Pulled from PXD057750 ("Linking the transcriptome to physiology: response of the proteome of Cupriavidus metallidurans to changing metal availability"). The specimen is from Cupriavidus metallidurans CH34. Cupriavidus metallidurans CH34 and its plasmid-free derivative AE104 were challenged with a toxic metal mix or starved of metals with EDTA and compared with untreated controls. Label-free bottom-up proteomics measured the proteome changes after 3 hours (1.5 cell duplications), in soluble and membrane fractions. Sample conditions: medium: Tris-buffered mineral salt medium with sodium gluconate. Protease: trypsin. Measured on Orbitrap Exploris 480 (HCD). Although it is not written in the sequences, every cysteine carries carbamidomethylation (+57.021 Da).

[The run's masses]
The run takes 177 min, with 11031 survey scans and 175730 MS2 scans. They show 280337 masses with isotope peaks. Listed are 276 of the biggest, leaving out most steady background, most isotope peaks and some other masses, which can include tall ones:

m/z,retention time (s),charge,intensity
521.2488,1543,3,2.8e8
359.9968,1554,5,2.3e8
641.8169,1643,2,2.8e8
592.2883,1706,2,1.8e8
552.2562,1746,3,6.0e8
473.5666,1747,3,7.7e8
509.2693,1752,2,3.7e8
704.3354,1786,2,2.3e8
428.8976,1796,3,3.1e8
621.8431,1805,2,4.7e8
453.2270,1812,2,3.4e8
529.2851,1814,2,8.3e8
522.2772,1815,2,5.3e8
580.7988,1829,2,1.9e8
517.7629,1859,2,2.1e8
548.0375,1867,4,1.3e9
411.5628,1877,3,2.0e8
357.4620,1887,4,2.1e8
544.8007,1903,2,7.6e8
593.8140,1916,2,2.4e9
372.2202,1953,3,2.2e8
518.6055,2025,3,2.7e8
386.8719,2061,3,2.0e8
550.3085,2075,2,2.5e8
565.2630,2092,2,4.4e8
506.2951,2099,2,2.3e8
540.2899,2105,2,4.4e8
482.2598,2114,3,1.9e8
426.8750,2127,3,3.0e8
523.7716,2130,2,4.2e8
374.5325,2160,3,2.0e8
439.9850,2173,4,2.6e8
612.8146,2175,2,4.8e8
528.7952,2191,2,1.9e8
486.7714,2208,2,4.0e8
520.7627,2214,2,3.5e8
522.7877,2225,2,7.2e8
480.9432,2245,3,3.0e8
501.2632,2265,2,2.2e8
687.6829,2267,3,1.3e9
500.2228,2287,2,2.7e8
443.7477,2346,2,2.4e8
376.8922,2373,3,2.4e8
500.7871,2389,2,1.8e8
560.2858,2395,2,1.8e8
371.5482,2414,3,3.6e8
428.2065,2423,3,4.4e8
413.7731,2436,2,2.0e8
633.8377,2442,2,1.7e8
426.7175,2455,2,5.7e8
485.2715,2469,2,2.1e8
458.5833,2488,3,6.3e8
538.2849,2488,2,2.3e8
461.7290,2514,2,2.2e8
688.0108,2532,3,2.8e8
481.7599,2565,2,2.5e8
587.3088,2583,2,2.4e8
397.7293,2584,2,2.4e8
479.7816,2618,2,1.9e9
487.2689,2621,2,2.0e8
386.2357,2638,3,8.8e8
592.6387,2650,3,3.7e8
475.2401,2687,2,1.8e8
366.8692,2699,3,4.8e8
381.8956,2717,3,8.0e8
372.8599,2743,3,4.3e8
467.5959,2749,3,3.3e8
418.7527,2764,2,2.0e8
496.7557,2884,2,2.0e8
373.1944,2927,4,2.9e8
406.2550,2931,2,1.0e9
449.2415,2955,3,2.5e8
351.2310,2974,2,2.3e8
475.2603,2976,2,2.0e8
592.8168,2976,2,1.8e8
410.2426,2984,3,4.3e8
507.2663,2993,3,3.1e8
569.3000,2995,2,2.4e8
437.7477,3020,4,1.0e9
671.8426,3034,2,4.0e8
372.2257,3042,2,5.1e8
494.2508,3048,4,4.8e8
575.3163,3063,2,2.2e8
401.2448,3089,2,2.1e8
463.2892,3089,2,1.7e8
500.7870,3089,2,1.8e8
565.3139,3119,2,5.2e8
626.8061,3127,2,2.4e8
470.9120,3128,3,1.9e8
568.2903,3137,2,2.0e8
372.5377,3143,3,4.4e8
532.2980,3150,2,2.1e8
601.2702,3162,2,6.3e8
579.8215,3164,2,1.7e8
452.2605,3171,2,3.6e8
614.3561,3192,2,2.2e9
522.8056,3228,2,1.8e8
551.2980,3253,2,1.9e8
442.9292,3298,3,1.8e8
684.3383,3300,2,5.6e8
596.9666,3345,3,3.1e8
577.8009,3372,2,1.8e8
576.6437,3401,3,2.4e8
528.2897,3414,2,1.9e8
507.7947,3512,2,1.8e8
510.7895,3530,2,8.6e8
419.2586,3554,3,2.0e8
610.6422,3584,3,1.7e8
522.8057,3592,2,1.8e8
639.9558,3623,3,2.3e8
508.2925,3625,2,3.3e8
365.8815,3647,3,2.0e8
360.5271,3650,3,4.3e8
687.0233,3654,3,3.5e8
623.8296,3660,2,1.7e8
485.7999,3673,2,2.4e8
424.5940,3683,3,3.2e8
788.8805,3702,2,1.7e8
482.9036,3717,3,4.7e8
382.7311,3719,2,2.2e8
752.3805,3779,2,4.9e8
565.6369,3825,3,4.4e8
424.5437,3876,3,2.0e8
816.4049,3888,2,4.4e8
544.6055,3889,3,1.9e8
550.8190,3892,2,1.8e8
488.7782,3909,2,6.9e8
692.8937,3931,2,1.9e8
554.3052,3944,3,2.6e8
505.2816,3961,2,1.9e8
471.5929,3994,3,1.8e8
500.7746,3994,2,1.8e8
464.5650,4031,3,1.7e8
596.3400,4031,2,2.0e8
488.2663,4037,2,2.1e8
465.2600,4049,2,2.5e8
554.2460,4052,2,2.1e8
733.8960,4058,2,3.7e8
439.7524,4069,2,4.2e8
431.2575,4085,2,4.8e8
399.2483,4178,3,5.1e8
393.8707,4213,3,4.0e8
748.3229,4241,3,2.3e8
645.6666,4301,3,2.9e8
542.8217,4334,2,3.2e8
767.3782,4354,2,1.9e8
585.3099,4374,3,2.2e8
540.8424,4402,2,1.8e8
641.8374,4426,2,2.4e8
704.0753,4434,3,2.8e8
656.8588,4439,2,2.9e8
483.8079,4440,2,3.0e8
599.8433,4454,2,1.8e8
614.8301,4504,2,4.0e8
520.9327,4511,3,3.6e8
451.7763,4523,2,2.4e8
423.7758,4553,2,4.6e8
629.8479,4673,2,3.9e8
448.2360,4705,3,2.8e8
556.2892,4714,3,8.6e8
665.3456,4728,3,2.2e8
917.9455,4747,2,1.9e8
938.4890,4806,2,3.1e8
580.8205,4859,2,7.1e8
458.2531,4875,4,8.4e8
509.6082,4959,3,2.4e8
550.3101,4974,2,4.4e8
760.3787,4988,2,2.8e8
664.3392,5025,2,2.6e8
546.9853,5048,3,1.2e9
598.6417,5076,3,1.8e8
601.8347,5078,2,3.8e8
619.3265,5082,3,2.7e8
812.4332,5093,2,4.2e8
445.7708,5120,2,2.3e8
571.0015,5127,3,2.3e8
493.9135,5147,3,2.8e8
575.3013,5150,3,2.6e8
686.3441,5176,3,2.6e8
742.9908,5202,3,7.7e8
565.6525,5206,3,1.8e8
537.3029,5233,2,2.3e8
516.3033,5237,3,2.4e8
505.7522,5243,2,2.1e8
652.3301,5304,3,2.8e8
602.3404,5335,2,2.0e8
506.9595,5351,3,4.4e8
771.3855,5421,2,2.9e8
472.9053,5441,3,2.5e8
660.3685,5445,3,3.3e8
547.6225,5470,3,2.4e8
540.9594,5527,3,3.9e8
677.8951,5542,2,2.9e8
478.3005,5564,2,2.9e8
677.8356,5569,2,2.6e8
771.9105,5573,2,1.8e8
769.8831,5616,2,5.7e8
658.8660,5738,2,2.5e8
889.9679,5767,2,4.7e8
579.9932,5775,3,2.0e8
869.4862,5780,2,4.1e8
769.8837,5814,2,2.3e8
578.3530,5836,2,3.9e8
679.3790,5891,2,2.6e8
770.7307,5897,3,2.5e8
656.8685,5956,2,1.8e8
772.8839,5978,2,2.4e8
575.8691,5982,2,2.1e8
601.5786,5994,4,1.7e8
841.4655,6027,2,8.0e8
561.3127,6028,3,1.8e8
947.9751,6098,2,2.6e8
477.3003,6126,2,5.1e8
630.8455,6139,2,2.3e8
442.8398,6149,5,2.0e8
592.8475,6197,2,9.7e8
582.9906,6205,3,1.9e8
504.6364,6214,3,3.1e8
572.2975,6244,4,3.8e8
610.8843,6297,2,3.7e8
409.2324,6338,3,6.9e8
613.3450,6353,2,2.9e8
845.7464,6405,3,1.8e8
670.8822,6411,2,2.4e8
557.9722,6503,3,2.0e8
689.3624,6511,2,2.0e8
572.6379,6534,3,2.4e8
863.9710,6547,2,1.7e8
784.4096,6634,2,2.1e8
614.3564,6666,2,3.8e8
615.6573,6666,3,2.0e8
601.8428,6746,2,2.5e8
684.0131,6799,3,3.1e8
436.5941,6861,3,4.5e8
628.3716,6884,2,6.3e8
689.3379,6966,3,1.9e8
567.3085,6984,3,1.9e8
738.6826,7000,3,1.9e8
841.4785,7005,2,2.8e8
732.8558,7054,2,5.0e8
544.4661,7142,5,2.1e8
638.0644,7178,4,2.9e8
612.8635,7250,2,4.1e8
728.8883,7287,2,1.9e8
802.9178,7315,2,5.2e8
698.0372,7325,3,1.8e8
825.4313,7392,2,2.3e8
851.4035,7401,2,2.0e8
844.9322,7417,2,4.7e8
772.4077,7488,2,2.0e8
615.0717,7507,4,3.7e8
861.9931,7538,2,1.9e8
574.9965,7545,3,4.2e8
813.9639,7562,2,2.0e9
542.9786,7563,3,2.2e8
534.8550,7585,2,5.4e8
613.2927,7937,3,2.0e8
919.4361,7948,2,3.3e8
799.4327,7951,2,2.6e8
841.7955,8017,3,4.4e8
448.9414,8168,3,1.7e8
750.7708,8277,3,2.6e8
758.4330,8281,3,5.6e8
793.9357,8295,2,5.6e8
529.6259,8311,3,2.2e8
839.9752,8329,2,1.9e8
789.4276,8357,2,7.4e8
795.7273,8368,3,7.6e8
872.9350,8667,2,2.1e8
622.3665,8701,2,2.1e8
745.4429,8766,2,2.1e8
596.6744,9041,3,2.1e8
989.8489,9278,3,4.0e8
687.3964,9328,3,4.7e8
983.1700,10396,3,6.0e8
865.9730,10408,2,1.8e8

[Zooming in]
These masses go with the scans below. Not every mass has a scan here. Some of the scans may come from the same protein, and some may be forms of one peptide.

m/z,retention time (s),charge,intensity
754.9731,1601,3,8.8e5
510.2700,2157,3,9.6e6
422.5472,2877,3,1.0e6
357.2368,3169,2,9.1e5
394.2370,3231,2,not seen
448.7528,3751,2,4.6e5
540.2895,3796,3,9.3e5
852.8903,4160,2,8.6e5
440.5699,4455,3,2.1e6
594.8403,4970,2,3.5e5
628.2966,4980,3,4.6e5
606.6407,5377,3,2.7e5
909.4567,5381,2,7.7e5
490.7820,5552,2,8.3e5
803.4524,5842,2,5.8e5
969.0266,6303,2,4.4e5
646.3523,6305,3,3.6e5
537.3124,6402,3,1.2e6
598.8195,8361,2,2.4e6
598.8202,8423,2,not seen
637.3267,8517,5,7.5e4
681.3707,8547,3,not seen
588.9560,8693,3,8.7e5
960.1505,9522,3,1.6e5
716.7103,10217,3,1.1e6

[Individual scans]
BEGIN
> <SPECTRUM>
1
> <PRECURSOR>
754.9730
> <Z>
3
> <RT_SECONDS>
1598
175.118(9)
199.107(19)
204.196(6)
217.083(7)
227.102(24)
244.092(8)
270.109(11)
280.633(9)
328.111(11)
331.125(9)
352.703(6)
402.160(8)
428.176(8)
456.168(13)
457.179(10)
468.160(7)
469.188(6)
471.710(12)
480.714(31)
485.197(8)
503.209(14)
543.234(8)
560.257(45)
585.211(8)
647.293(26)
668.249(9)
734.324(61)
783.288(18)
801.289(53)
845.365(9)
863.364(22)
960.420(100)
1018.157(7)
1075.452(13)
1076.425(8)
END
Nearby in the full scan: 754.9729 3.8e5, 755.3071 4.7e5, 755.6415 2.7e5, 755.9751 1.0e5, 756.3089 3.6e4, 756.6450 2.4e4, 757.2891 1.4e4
Possible peptides:
1) ASQDTPGDGEETDPESSPCQR (0.90)
Fragment ions: y1 (175.118), y4 (560.257), y4++ (280.633), y5 (647.293), y6 (734.324), y7 (863.364), y8 (960.420), y8++ (480.714), y9 (1075.452), b4 (402.160), b5 (503.209), y4-NH3 (543.234), y7-H2O (845.365), y8-H2O++ (471.710), b3-NH3 (270.109), b5-H2O (485.197), TP internal (199.107), DT internal (217.083), PE internal (227.102), QD internal (244.092), SQD internal (331.125), PGDGEE internal (585.211)

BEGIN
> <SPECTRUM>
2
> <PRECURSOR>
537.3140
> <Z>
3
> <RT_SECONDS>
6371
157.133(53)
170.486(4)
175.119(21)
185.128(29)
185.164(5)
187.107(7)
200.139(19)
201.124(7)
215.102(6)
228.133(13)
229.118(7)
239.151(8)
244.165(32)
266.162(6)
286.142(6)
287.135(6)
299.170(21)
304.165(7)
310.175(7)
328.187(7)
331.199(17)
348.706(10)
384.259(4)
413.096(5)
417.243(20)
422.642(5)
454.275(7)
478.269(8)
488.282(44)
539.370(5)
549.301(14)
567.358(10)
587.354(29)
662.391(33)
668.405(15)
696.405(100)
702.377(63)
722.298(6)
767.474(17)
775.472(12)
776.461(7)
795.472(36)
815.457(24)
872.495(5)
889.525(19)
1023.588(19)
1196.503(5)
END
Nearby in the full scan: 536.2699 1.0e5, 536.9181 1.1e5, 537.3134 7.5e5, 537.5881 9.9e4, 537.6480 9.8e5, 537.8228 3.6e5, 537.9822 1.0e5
Possible peptides:
1) VRPTLEVLDVALER (0.99)
Fragment ions: y1 (175.119), y2 (304.165), y3 (417.243), y4 (488.282), y5 (587.354), y6 (702.377), y7 (815.457), b4 (454.275), b5 (567.358), b6 (696.405), b6++ (348.706), b7 (795.472), b9 (1023.588), y2-NH3 (287.135), b2-NH3 (239.151), a6 (668.405), a7 (767.474), AL-CO internal (157.133), AL internal (185.128), DV-CO internal (187.107), EV-CO internal (201.124), DV internal (215.102), EV internal (229.118), VLD internal (328.187)

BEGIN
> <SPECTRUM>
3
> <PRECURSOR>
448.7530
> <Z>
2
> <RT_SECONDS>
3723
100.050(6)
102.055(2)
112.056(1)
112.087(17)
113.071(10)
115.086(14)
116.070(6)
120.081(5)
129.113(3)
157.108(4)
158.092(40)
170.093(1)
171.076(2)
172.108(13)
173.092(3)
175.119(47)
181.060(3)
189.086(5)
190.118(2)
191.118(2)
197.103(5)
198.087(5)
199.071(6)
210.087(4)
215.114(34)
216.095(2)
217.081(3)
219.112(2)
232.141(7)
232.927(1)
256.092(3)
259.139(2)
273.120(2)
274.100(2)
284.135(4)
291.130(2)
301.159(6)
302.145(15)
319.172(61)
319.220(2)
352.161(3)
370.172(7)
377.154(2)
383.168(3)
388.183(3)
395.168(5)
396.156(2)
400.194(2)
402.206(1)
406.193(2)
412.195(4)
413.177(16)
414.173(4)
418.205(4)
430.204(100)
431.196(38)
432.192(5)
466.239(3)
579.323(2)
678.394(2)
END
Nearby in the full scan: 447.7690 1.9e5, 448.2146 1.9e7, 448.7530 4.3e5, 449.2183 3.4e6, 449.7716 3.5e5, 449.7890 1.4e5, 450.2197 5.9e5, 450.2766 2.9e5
Possible peptides:
1) FAVIAYGR (0.98)
Fragment ions: y1 (175.119), y2 (232.141), y4 (466.239), y5 (579.323), y6 (678.394), b2 (219.112), y1-H2O (157.108), y1-NH3 (158.092), y2-NH3 (215.114), a2 (191.118), imm(R-NH3) (112.087), imm(F) (120.081), imm(R) (129.113)

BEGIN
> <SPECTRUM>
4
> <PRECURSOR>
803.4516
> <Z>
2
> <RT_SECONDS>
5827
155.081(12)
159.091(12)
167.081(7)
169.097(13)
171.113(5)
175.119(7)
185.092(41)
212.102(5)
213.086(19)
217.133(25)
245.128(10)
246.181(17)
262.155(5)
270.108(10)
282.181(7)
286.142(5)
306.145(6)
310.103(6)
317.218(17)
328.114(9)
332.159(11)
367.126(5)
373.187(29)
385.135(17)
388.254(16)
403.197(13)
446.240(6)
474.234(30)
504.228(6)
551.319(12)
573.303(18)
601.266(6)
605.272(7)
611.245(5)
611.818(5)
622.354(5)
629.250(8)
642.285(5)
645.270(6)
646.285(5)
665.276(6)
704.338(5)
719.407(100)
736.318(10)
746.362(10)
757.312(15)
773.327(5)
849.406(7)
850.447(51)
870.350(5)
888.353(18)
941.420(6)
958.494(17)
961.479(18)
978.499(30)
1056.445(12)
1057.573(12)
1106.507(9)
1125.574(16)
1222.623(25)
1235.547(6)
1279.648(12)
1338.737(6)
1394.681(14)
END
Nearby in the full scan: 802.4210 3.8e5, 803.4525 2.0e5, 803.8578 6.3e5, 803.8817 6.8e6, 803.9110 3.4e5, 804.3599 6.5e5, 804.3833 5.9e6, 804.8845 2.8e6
Possible peptides:
1) PGLPAIVGEAAATPVSR (0.80)
2) something else (0.20)
Fragment ions: y1 (175.119), y10 (958.494), y14 (1338.737), b2 (155.081)

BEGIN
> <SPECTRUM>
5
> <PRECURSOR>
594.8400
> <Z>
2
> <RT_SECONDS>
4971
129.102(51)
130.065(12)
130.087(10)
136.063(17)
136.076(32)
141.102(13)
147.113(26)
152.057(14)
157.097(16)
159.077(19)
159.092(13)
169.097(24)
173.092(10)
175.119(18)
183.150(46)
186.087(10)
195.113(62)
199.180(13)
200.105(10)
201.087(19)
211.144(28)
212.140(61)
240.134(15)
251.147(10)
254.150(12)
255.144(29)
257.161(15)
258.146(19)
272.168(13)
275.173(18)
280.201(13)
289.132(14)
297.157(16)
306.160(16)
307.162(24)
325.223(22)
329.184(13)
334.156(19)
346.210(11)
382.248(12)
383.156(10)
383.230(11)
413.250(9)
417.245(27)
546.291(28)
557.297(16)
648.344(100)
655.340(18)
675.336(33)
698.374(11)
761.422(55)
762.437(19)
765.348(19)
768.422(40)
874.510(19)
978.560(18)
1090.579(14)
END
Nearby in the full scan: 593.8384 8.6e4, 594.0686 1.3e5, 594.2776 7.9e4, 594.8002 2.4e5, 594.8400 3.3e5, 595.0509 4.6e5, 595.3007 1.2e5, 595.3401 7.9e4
Possible peptides:
1) VGGTLIGATFPR (0.90)
Fragment ions: y1 (175.119), y2 (272.168), y6 (648.344), y7 (761.422), y8 (874.510), b2 (157.097), y2-NH3 (255.144), b4-H2O (297.157), a2 (129.102)

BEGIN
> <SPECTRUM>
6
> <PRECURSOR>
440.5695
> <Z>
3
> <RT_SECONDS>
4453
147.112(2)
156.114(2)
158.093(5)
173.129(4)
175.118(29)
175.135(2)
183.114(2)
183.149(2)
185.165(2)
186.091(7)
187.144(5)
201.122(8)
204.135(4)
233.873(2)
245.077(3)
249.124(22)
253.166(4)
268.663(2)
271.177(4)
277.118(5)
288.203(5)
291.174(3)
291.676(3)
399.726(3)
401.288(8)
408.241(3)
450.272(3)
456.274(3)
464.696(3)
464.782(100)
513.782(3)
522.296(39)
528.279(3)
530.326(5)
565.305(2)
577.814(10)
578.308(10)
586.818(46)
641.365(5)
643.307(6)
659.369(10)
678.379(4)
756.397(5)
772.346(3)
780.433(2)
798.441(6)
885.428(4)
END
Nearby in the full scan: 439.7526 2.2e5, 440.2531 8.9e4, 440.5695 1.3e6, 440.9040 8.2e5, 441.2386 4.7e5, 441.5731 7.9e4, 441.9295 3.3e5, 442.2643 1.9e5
Possible peptides:
1) FEDLREEILR (0.99)
Fragment ions: y1 (175.118), y2 (288.203), y3 (401.288), y4 (530.326), y5 (659.369), y6++ (408.241), y7++ (464.782), y8++ (522.296), y9++ (586.818), b2 (277.118), y1-NH3 (158.093), y2-NH3 (271.177), y5-H2O (641.365), y6-NH3 (798.441), y6-NH3++ (399.726), y7-NH3++ (456.274), y8-NH3++ (513.782), y9-H2O++ (577.814), y9-NH3++ (578.308), a2 (249.124), ED internal (245.077), LREE internal (528.279)

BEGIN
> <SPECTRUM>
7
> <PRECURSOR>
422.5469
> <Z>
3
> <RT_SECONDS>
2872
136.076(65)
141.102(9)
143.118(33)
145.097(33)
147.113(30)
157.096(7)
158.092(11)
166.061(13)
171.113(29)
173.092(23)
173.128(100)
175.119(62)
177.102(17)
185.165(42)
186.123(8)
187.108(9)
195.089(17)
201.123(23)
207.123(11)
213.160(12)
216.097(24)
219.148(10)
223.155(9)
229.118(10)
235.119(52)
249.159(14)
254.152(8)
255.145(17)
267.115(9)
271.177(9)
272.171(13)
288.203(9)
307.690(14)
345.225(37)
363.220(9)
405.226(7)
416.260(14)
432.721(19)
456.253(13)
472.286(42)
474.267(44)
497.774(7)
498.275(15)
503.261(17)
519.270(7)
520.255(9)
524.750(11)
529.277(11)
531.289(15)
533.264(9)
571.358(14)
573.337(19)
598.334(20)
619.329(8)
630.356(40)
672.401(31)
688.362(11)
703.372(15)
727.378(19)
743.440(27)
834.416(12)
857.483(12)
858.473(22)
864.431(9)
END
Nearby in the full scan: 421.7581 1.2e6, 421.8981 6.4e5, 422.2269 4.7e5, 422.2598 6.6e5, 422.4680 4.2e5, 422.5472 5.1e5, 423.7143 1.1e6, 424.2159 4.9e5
Possible peptides:
1) SLSNHEYFIR (0.99)
Fragment ions: y1 (175.119), y2 (288.203), y4 (598.334), y5 (727.378), y6 (864.431), y6++ (432.721), y8++ (533.264), b2 (201.123), y1-NH3 (158.092), y2-NH3 (271.177), y8-NH3++ (524.750), a2 (173.128), imm(Y) (136.076)
Likely co-fragmented peptide: ATPHGINVEGLR (3+), giving b2 (173.092), y3 (345.225), y4 (474.267), y5 (573.337), y8 (857.483)

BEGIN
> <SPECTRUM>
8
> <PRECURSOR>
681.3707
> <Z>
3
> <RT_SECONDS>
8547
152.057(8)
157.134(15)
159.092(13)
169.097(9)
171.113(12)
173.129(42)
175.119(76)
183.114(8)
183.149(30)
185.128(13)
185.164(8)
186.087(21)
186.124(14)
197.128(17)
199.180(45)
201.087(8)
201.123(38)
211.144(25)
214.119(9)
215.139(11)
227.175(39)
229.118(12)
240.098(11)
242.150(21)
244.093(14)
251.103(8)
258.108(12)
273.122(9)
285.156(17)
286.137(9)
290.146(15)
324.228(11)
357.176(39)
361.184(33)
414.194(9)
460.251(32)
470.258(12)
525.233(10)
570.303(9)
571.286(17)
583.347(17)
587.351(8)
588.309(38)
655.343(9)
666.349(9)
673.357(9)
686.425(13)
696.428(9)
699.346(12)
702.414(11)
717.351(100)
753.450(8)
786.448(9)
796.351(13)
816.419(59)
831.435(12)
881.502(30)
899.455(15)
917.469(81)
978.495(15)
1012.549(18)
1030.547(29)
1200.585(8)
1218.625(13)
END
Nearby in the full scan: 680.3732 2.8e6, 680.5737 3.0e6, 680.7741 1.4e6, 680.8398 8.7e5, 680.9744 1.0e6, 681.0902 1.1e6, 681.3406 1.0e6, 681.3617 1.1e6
Possible peptides:
1) ILLQDLQGMLTVEQVADR (0.99)
Fragment ions: y1 (175.119), y2 (290.146), y3 (361.184), y4 (460.251), y5 (588.309), y6 (717.351), y7 (816.419), y8 (917.469), y9 (1030.547), y11 (1218.625), b2 (227.175), b5 (583.347), b6 (696.428), b8 (881.502), b9 (1012.549), y2-NH3 (273.122), y5-H2O (570.303), y5-NH3 (571.286), y6-H2O (699.346), y8-H2O (899.455), a2 (199.180), VA internal (171.113), TV-CO internal (173.129), TV-H2O internal (183.114), QG internal (186.087), LT-H2O internal (197.128), TV internal (201.123), LT internal (215.139), DL internal (229.118), EQ-H2O internal (240.098), LQ internal (242.150), QD internal (244.093), EQ internal (258.108), VAD internal (286.137), LQD internal (357.176), LLQD internal (470.258)

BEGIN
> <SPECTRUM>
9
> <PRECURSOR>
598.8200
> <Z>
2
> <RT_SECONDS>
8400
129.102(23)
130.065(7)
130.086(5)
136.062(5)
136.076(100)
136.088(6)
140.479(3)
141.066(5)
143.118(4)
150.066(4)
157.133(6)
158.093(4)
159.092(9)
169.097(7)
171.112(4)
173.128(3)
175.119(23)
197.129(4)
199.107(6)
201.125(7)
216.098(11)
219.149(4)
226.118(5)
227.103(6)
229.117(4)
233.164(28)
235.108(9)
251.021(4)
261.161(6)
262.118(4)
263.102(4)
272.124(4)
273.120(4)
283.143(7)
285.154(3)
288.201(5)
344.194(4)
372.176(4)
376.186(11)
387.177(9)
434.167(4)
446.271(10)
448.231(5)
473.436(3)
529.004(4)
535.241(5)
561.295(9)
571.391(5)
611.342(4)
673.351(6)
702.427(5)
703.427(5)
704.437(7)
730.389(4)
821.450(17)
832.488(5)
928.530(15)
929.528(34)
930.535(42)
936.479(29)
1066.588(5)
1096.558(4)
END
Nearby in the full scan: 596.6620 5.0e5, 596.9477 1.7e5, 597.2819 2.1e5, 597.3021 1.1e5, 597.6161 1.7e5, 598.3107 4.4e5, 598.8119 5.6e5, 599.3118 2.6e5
Possible peptides:
1) FLDFLDAISR (0.99)
Fragment ions: y1 (175.119), y4 (446.271), y5 (561.295), y7 (821.450), y8 (936.479), b2 (261.161), b3 (376.186), y1-NH3 (158.093), a2 (233.164)

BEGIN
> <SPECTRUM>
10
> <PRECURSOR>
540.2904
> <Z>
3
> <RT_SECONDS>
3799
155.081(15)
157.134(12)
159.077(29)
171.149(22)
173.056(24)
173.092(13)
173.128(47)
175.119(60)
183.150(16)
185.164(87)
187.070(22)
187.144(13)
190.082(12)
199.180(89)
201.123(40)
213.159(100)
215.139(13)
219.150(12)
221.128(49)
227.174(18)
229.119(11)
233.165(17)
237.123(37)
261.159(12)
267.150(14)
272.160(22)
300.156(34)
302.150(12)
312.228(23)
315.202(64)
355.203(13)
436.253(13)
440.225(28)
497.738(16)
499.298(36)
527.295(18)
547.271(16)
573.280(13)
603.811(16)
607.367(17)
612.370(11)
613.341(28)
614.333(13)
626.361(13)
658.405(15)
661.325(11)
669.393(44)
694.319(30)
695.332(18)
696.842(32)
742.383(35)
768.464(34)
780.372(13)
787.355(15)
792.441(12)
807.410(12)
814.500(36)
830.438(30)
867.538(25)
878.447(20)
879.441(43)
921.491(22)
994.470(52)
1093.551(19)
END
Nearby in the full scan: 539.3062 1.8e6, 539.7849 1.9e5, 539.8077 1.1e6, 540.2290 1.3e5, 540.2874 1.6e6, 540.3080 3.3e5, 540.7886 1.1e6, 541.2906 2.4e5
Possible peptides:
1) IIADLVDHENPQVR (0.99)
Fragment ions: y1 (175.119), y4 (499.298), y5 (613.341), y6 (742.383), y7 (879.441), y7++ (440.225), y8 (994.470), y8++ (497.738), y9++ (547.271), y10++ (603.811), y11++ (661.325), y12++ (696.842), b2 (227.174), a2 (199.180), IAD internal (300.156)

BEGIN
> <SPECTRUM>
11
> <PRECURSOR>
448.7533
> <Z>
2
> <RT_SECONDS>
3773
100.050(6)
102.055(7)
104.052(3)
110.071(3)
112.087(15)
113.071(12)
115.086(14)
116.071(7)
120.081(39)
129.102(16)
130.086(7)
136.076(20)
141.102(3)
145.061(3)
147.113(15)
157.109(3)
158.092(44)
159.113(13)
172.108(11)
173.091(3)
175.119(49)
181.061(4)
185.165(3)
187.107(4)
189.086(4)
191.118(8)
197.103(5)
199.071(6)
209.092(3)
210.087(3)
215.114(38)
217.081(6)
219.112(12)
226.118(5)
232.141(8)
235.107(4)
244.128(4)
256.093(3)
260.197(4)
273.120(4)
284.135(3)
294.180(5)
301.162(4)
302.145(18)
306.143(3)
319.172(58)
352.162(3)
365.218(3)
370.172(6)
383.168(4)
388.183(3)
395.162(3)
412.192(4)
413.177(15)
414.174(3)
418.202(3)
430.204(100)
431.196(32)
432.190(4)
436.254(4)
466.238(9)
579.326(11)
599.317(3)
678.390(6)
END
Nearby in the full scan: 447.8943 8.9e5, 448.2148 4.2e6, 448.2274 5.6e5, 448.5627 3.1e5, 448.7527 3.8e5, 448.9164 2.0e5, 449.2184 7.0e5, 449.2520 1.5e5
The same precursor as scan 3. Shared peaks include scan 3's b2, y1, y2, y4, y5 and y6.
Possible peptides:
1) FAVIAYGR (0.98)
Fragment ions: y1 (175.119), y2 (232.141), y4 (466.238), y5 (579.326), y6 (678.390), b2 (219.112), y1-H2O (157.109), y1-NH3 (158.092), y2-NH3 (215.114), a2 (191.118), imm(R-NH3) (112.087), imm(F) (120.081), imm(Y) (136.076)

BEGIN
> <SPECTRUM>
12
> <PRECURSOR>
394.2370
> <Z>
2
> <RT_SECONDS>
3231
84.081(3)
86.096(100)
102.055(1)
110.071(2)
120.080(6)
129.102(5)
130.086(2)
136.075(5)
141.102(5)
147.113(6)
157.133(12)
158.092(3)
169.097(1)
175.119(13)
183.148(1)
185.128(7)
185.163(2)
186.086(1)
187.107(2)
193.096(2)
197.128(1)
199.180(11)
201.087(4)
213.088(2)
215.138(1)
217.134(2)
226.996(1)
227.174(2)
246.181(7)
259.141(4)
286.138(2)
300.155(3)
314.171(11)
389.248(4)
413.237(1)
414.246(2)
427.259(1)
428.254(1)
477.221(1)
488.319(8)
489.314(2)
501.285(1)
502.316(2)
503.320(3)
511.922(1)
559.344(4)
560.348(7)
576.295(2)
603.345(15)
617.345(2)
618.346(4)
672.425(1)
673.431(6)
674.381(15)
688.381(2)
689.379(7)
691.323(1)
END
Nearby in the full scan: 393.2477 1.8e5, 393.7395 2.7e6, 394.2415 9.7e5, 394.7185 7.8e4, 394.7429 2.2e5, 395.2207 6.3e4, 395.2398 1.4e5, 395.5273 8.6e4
Possible peptides: unidentified

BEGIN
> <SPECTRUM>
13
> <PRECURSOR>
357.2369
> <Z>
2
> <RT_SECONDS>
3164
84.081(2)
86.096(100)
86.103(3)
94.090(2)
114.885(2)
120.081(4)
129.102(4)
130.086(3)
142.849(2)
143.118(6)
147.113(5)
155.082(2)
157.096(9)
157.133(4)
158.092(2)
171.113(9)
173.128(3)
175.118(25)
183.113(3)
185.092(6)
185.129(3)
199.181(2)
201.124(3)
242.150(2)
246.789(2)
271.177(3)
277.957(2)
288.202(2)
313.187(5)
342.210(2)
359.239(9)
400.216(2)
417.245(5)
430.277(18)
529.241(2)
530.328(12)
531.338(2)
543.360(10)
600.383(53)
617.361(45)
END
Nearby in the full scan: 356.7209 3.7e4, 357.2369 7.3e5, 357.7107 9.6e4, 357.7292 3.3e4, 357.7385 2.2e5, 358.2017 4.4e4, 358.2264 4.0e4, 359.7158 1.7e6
Possible peptides:
1) IGLAAIR (0.98)
Fragment ions: y1 (175.118), y2 (288.202), y3 (359.239), y4 (430.277), y5 (543.360), y6 (600.383), b2 (171.113), y1-NH3 (158.092), y2-NH3 (271.177), y3-NH3 (342.210), a2 (143.118), LA-CO internal (157.133), LA internal (185.129), GLA internal (242.150), GLAA internal (313.187), imm(L/I) (86.096)

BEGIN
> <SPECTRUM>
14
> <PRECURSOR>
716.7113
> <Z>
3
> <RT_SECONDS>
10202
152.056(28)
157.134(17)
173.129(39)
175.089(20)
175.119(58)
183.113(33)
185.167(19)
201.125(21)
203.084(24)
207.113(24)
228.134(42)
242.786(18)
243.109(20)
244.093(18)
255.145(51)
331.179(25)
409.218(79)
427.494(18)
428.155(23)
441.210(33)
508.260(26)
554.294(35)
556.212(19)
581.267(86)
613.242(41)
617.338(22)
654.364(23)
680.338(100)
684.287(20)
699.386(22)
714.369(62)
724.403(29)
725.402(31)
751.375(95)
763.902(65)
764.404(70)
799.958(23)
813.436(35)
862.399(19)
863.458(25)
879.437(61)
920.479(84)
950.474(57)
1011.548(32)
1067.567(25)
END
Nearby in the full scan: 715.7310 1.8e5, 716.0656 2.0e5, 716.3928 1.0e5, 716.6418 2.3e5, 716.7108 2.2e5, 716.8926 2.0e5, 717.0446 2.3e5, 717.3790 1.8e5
Possible peptides:
1) MAGVLNLIDASLAQAVGDAYR (0.90)
Fragment ions: y1 (175.119), y3 (409.218), y5 (581.267), y6 (680.338), y7 (751.375), y8 (879.437), y9 (950.474), b2 (203.084), b7 (699.386), y8-NH3 (862.399), b11-H2O (1067.567), a2 (175.089), AGV internal (228.134), GDA internal (244.093)

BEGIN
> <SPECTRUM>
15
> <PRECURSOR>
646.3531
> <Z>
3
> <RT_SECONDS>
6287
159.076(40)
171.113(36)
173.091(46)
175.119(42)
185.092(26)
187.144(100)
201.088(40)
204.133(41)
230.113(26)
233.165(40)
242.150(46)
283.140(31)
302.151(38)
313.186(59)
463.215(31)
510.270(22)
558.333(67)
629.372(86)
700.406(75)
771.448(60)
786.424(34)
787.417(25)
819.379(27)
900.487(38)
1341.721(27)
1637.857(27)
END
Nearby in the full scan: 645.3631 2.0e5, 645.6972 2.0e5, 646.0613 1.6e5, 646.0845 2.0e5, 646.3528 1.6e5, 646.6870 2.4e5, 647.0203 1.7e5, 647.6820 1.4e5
Possible peptides:
1) LQALVAPSADAEAAAAQALR (0.90)
Fragment ions: y1 (175.119), y5 (558.333), y6 (629.372), y7 (700.406), y8 (771.448), y9 (900.487), b2 (242.150), b3 (313.186), SA internal (159.076), VA internal (171.113), AE-CO internal (173.091), PS internal (185.092), AE internal (201.088)

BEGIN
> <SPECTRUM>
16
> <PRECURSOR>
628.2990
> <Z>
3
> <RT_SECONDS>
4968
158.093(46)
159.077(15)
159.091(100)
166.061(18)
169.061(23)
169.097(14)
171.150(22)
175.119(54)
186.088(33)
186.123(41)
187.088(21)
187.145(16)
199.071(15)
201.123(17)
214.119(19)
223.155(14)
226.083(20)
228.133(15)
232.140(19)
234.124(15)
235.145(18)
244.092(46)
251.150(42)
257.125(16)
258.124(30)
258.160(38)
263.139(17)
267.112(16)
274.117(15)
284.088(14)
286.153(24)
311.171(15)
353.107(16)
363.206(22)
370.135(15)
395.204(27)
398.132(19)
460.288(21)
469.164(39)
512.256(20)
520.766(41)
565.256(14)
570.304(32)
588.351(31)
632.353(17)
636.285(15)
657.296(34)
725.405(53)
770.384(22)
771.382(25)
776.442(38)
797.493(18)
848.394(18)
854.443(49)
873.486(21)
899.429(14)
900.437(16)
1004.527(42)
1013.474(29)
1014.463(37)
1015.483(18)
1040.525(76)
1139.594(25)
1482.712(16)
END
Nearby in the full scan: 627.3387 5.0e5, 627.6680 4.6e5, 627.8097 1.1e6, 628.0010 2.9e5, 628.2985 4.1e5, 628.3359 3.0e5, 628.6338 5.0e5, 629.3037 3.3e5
Possible peptides:
1) EGDNAAWVWEHQALTR (0.90)
Fragment ions: y1 (175.119), y4 (460.288), y5 (588.351), y6 (725.405), y6++ (363.206), y7 (854.443), y8 (1040.525), y8++ (520.766), y9 (1139.594), y9++ (570.304), y1-NH3 (158.093), y3-H2O++ (186.123), y8-NH3++ (512.256), b2-H2O (169.061), b3-H2O (284.088), b4-H2O (398.132), b5-H2O (469.164), a2 (159.077), NA internal (186.088), NAA internal (257.125), AW internal (258.124), WV-CO internal (258.160), WV internal (286.153), imm(W) (159.091)

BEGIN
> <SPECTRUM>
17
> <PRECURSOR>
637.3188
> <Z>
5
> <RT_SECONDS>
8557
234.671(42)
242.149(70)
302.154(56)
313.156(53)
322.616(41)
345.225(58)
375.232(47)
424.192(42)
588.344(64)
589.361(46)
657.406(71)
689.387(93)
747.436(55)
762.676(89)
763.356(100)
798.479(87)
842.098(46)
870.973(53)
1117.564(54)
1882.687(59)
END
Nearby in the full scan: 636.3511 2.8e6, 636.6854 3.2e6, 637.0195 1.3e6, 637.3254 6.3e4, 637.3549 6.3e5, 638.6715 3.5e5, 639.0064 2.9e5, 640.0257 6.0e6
Possible peptides: no confident match

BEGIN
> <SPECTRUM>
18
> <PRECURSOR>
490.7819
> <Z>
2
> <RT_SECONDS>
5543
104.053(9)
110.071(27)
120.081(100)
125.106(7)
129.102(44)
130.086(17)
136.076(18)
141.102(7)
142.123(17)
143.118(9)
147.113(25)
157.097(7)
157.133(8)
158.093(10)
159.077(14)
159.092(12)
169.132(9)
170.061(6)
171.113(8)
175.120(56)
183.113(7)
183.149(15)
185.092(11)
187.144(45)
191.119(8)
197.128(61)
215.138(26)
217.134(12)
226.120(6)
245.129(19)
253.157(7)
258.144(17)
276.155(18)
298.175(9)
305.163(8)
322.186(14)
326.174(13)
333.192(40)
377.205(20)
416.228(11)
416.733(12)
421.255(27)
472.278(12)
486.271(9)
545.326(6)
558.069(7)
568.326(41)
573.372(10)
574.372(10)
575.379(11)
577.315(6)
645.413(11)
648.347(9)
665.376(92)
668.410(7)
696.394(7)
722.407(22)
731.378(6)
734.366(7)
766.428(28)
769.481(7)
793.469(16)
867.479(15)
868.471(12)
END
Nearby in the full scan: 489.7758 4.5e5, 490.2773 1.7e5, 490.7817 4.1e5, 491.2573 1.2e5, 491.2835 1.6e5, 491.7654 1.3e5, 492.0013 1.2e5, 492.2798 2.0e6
Possible peptides:
1) LTTPFVFR (0.99)
Fragment ions: y1 (175.120), y2 (322.186), y3 (421.255), y4 (568.326), y5 (665.376), y5++ (333.192), y6 (766.428), y7 (867.479), b2 (215.138), y1-NH3 (158.093), y2-NH3 (305.163), y4-NH3++ (276.155), y5-NH3 (648.347), b2-H2O (197.128), b3-H2O (298.175), a2 (187.144), PF-CO internal (217.134), PF internal (245.129), imm(F) (120.081)

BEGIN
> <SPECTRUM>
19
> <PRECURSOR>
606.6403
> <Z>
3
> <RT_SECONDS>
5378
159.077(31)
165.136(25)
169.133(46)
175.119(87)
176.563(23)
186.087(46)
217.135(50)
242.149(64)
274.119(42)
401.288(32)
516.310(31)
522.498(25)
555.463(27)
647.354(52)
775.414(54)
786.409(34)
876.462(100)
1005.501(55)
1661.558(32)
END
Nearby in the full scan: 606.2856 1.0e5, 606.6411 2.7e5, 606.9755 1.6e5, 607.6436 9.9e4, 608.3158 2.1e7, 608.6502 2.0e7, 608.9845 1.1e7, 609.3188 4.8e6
Possible peptides:
1) LQASDGQIETQMDILR (0.99)
Fragment ions: y1 (175.119), y3 (401.288), y4 (516.310), y5 (647.354), y6 (775.414), y7 (876.462), y8 (1005.501), b2 (242.149), AS internal (159.077), GQ internal (186.087)

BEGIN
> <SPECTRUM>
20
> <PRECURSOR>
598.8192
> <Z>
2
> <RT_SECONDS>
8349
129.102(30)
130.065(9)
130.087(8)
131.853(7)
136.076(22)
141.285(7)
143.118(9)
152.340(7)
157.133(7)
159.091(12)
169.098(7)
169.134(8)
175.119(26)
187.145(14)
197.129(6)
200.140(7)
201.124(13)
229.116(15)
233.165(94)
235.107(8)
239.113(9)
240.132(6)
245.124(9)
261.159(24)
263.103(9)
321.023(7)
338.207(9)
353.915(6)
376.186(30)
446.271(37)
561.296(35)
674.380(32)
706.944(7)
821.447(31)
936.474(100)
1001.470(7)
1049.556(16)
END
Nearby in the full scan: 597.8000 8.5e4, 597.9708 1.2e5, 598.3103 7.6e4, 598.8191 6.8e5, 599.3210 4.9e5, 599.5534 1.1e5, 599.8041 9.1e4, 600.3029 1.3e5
The same precursor as scan 9. Shared peaks include that scan's b2, b3, y1, y4, y5, y7 and y8.
Possible peptides:
1) FLDFLDAISR (0.99)
Fragment ions: y1 (175.119), y4 (446.271), y5 (561.296), y6 (674.380), y7 (821.447), y8 (936.474), y9 (1049.556), b2 (261.159), b3 (376.186), y2-NH3 (245.124), a2 (233.165), IS internal (201.124), LD internal (229.116), DF-CO internal (235.107), DF internal (263.103)

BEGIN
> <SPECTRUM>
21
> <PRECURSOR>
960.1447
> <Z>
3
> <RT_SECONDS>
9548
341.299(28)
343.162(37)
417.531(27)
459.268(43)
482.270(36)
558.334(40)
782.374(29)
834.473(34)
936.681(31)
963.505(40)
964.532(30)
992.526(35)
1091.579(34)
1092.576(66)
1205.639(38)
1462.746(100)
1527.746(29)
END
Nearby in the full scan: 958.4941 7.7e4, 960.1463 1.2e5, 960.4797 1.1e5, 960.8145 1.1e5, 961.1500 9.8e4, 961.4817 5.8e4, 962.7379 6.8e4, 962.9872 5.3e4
Possible peptides:
1) LRPN[+0.9840]GDAGPLVCSFGMLEEYLVVQGR (0.80)
2) something else (0.20)
Fragment ions: y4 (459.268), y5 (558.334), y7 (834.473), y8 (963.505), y9 (1092.576), y10 (1205.639), b4 (482.270), b8 (782.374), b10 (992.526), b11 (1091.579)

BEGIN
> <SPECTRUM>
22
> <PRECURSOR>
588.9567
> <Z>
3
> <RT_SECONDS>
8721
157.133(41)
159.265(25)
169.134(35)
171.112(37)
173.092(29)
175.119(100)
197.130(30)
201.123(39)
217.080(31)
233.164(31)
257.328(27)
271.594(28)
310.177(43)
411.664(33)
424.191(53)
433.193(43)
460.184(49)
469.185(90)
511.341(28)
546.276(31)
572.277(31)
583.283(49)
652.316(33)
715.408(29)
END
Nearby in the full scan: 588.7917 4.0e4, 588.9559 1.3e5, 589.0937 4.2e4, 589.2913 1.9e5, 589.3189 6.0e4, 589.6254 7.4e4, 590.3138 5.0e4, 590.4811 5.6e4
Possible peptides: unidentified

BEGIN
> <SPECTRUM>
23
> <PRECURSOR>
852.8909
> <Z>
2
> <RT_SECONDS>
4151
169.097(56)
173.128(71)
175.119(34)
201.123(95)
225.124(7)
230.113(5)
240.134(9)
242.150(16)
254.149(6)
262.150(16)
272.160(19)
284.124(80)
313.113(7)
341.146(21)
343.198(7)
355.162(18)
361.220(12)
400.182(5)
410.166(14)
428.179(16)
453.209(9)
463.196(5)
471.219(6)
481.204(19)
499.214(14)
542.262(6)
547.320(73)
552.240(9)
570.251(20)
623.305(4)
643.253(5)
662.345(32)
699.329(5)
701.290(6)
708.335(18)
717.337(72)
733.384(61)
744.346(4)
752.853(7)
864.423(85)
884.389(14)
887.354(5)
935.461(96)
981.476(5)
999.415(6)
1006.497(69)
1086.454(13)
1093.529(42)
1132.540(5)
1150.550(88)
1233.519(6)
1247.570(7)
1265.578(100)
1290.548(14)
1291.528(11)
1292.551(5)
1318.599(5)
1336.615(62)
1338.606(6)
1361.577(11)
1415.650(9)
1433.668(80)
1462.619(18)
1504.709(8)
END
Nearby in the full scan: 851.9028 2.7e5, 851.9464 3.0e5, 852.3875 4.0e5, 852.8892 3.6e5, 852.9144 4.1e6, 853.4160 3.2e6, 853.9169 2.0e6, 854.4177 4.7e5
Possible peptides:
1) LQTAGFSDCTGLYDR via the M+1 peak (0.90)
Fragment ions: y1 (175.119), y3 (453.209), y5 (623.305), y7 (884.389), y8 (999.415), y9 (1086.454), y10 (1233.519), y11 (1290.548), y12 (1361.577), y13 (1462.619), b2 (242.150), b3 (343.198), b2-NH3 (225.124)

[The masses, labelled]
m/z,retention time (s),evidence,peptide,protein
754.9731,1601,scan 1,ASQDTPGDGEETDPESSPCQR,glnE
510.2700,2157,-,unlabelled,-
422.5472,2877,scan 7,SLSNHEYFIR,glnE
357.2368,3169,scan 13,IGLAAIR,Uncharacterized protein (Q1LQK1)
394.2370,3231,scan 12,unlabelled,-
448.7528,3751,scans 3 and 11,FAVIAYGR,glnE
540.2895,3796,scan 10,IIADLVDHENPQVR,Uncharacterized protein (Q1LQK1)
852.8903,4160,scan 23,LQTAGFSDCTGLYDR via the M+1 peak,glnE
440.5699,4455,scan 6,FEDLREEILR,glnE
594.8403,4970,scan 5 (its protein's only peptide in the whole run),VGGTLIGATFPR,hutG4 (rests on one peptide)
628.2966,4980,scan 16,EGDNAAWVWEHQALTR,glnE
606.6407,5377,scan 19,LQASDGQIETQMDILR,glnE
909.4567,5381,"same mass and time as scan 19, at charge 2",LQASDGQIETQMDILR,glnE
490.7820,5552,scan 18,LTTPFVFR,glnE
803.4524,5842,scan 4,PGLPAIVGEAAATPVSR (uncertain),"glnE, if the peptide is right"
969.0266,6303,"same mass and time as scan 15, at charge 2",LQALVAPSADAEAAAAQALR,glnE
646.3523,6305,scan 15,LQALVAPSADAEAAAAQALR,glnE
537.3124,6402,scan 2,VRPTLEVLDVALER,glnE
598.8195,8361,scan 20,FLDFLDAISR,glnE
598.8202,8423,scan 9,FLDFLDAISR,glnE
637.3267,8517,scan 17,unlabelled,-
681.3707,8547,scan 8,ILLQDLQGMLTVEQVADR,glnE
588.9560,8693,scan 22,unlabelled,-
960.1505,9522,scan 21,LRPN[+0.9840]GDAGPLVCSFGMLEEYLVVQGR (uncertain),"glnE, if the peptide is right"
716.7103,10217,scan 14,MAGVLNLIDASLAQAVGDAYR,glnE

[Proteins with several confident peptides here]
- Scans 1, 2, 3, 6, 7, 8, 9, 11, 14, 15, 16, 18, 19, 20 and 23: 13 peptides of Bifunctional glutamine synthetase adenylyltransferase/adenylyl-removing enzyme (glnE, Q1LPP6). These scans cover residues 125-144, 246-255, 336-343, 414-427, 528-563, 608-617, 682-697, 707-724, 754-761, 840-855, 869-878 and 950-970 of its 1012 residues. Scans 4 and 21 may belong here too.
- Scans 10 and 13: 2 peptides of Uncharacterized protein (Rmet_0689, Q1LQK1). These scans cover residues 45-58 and 60-66 of its 227 residues.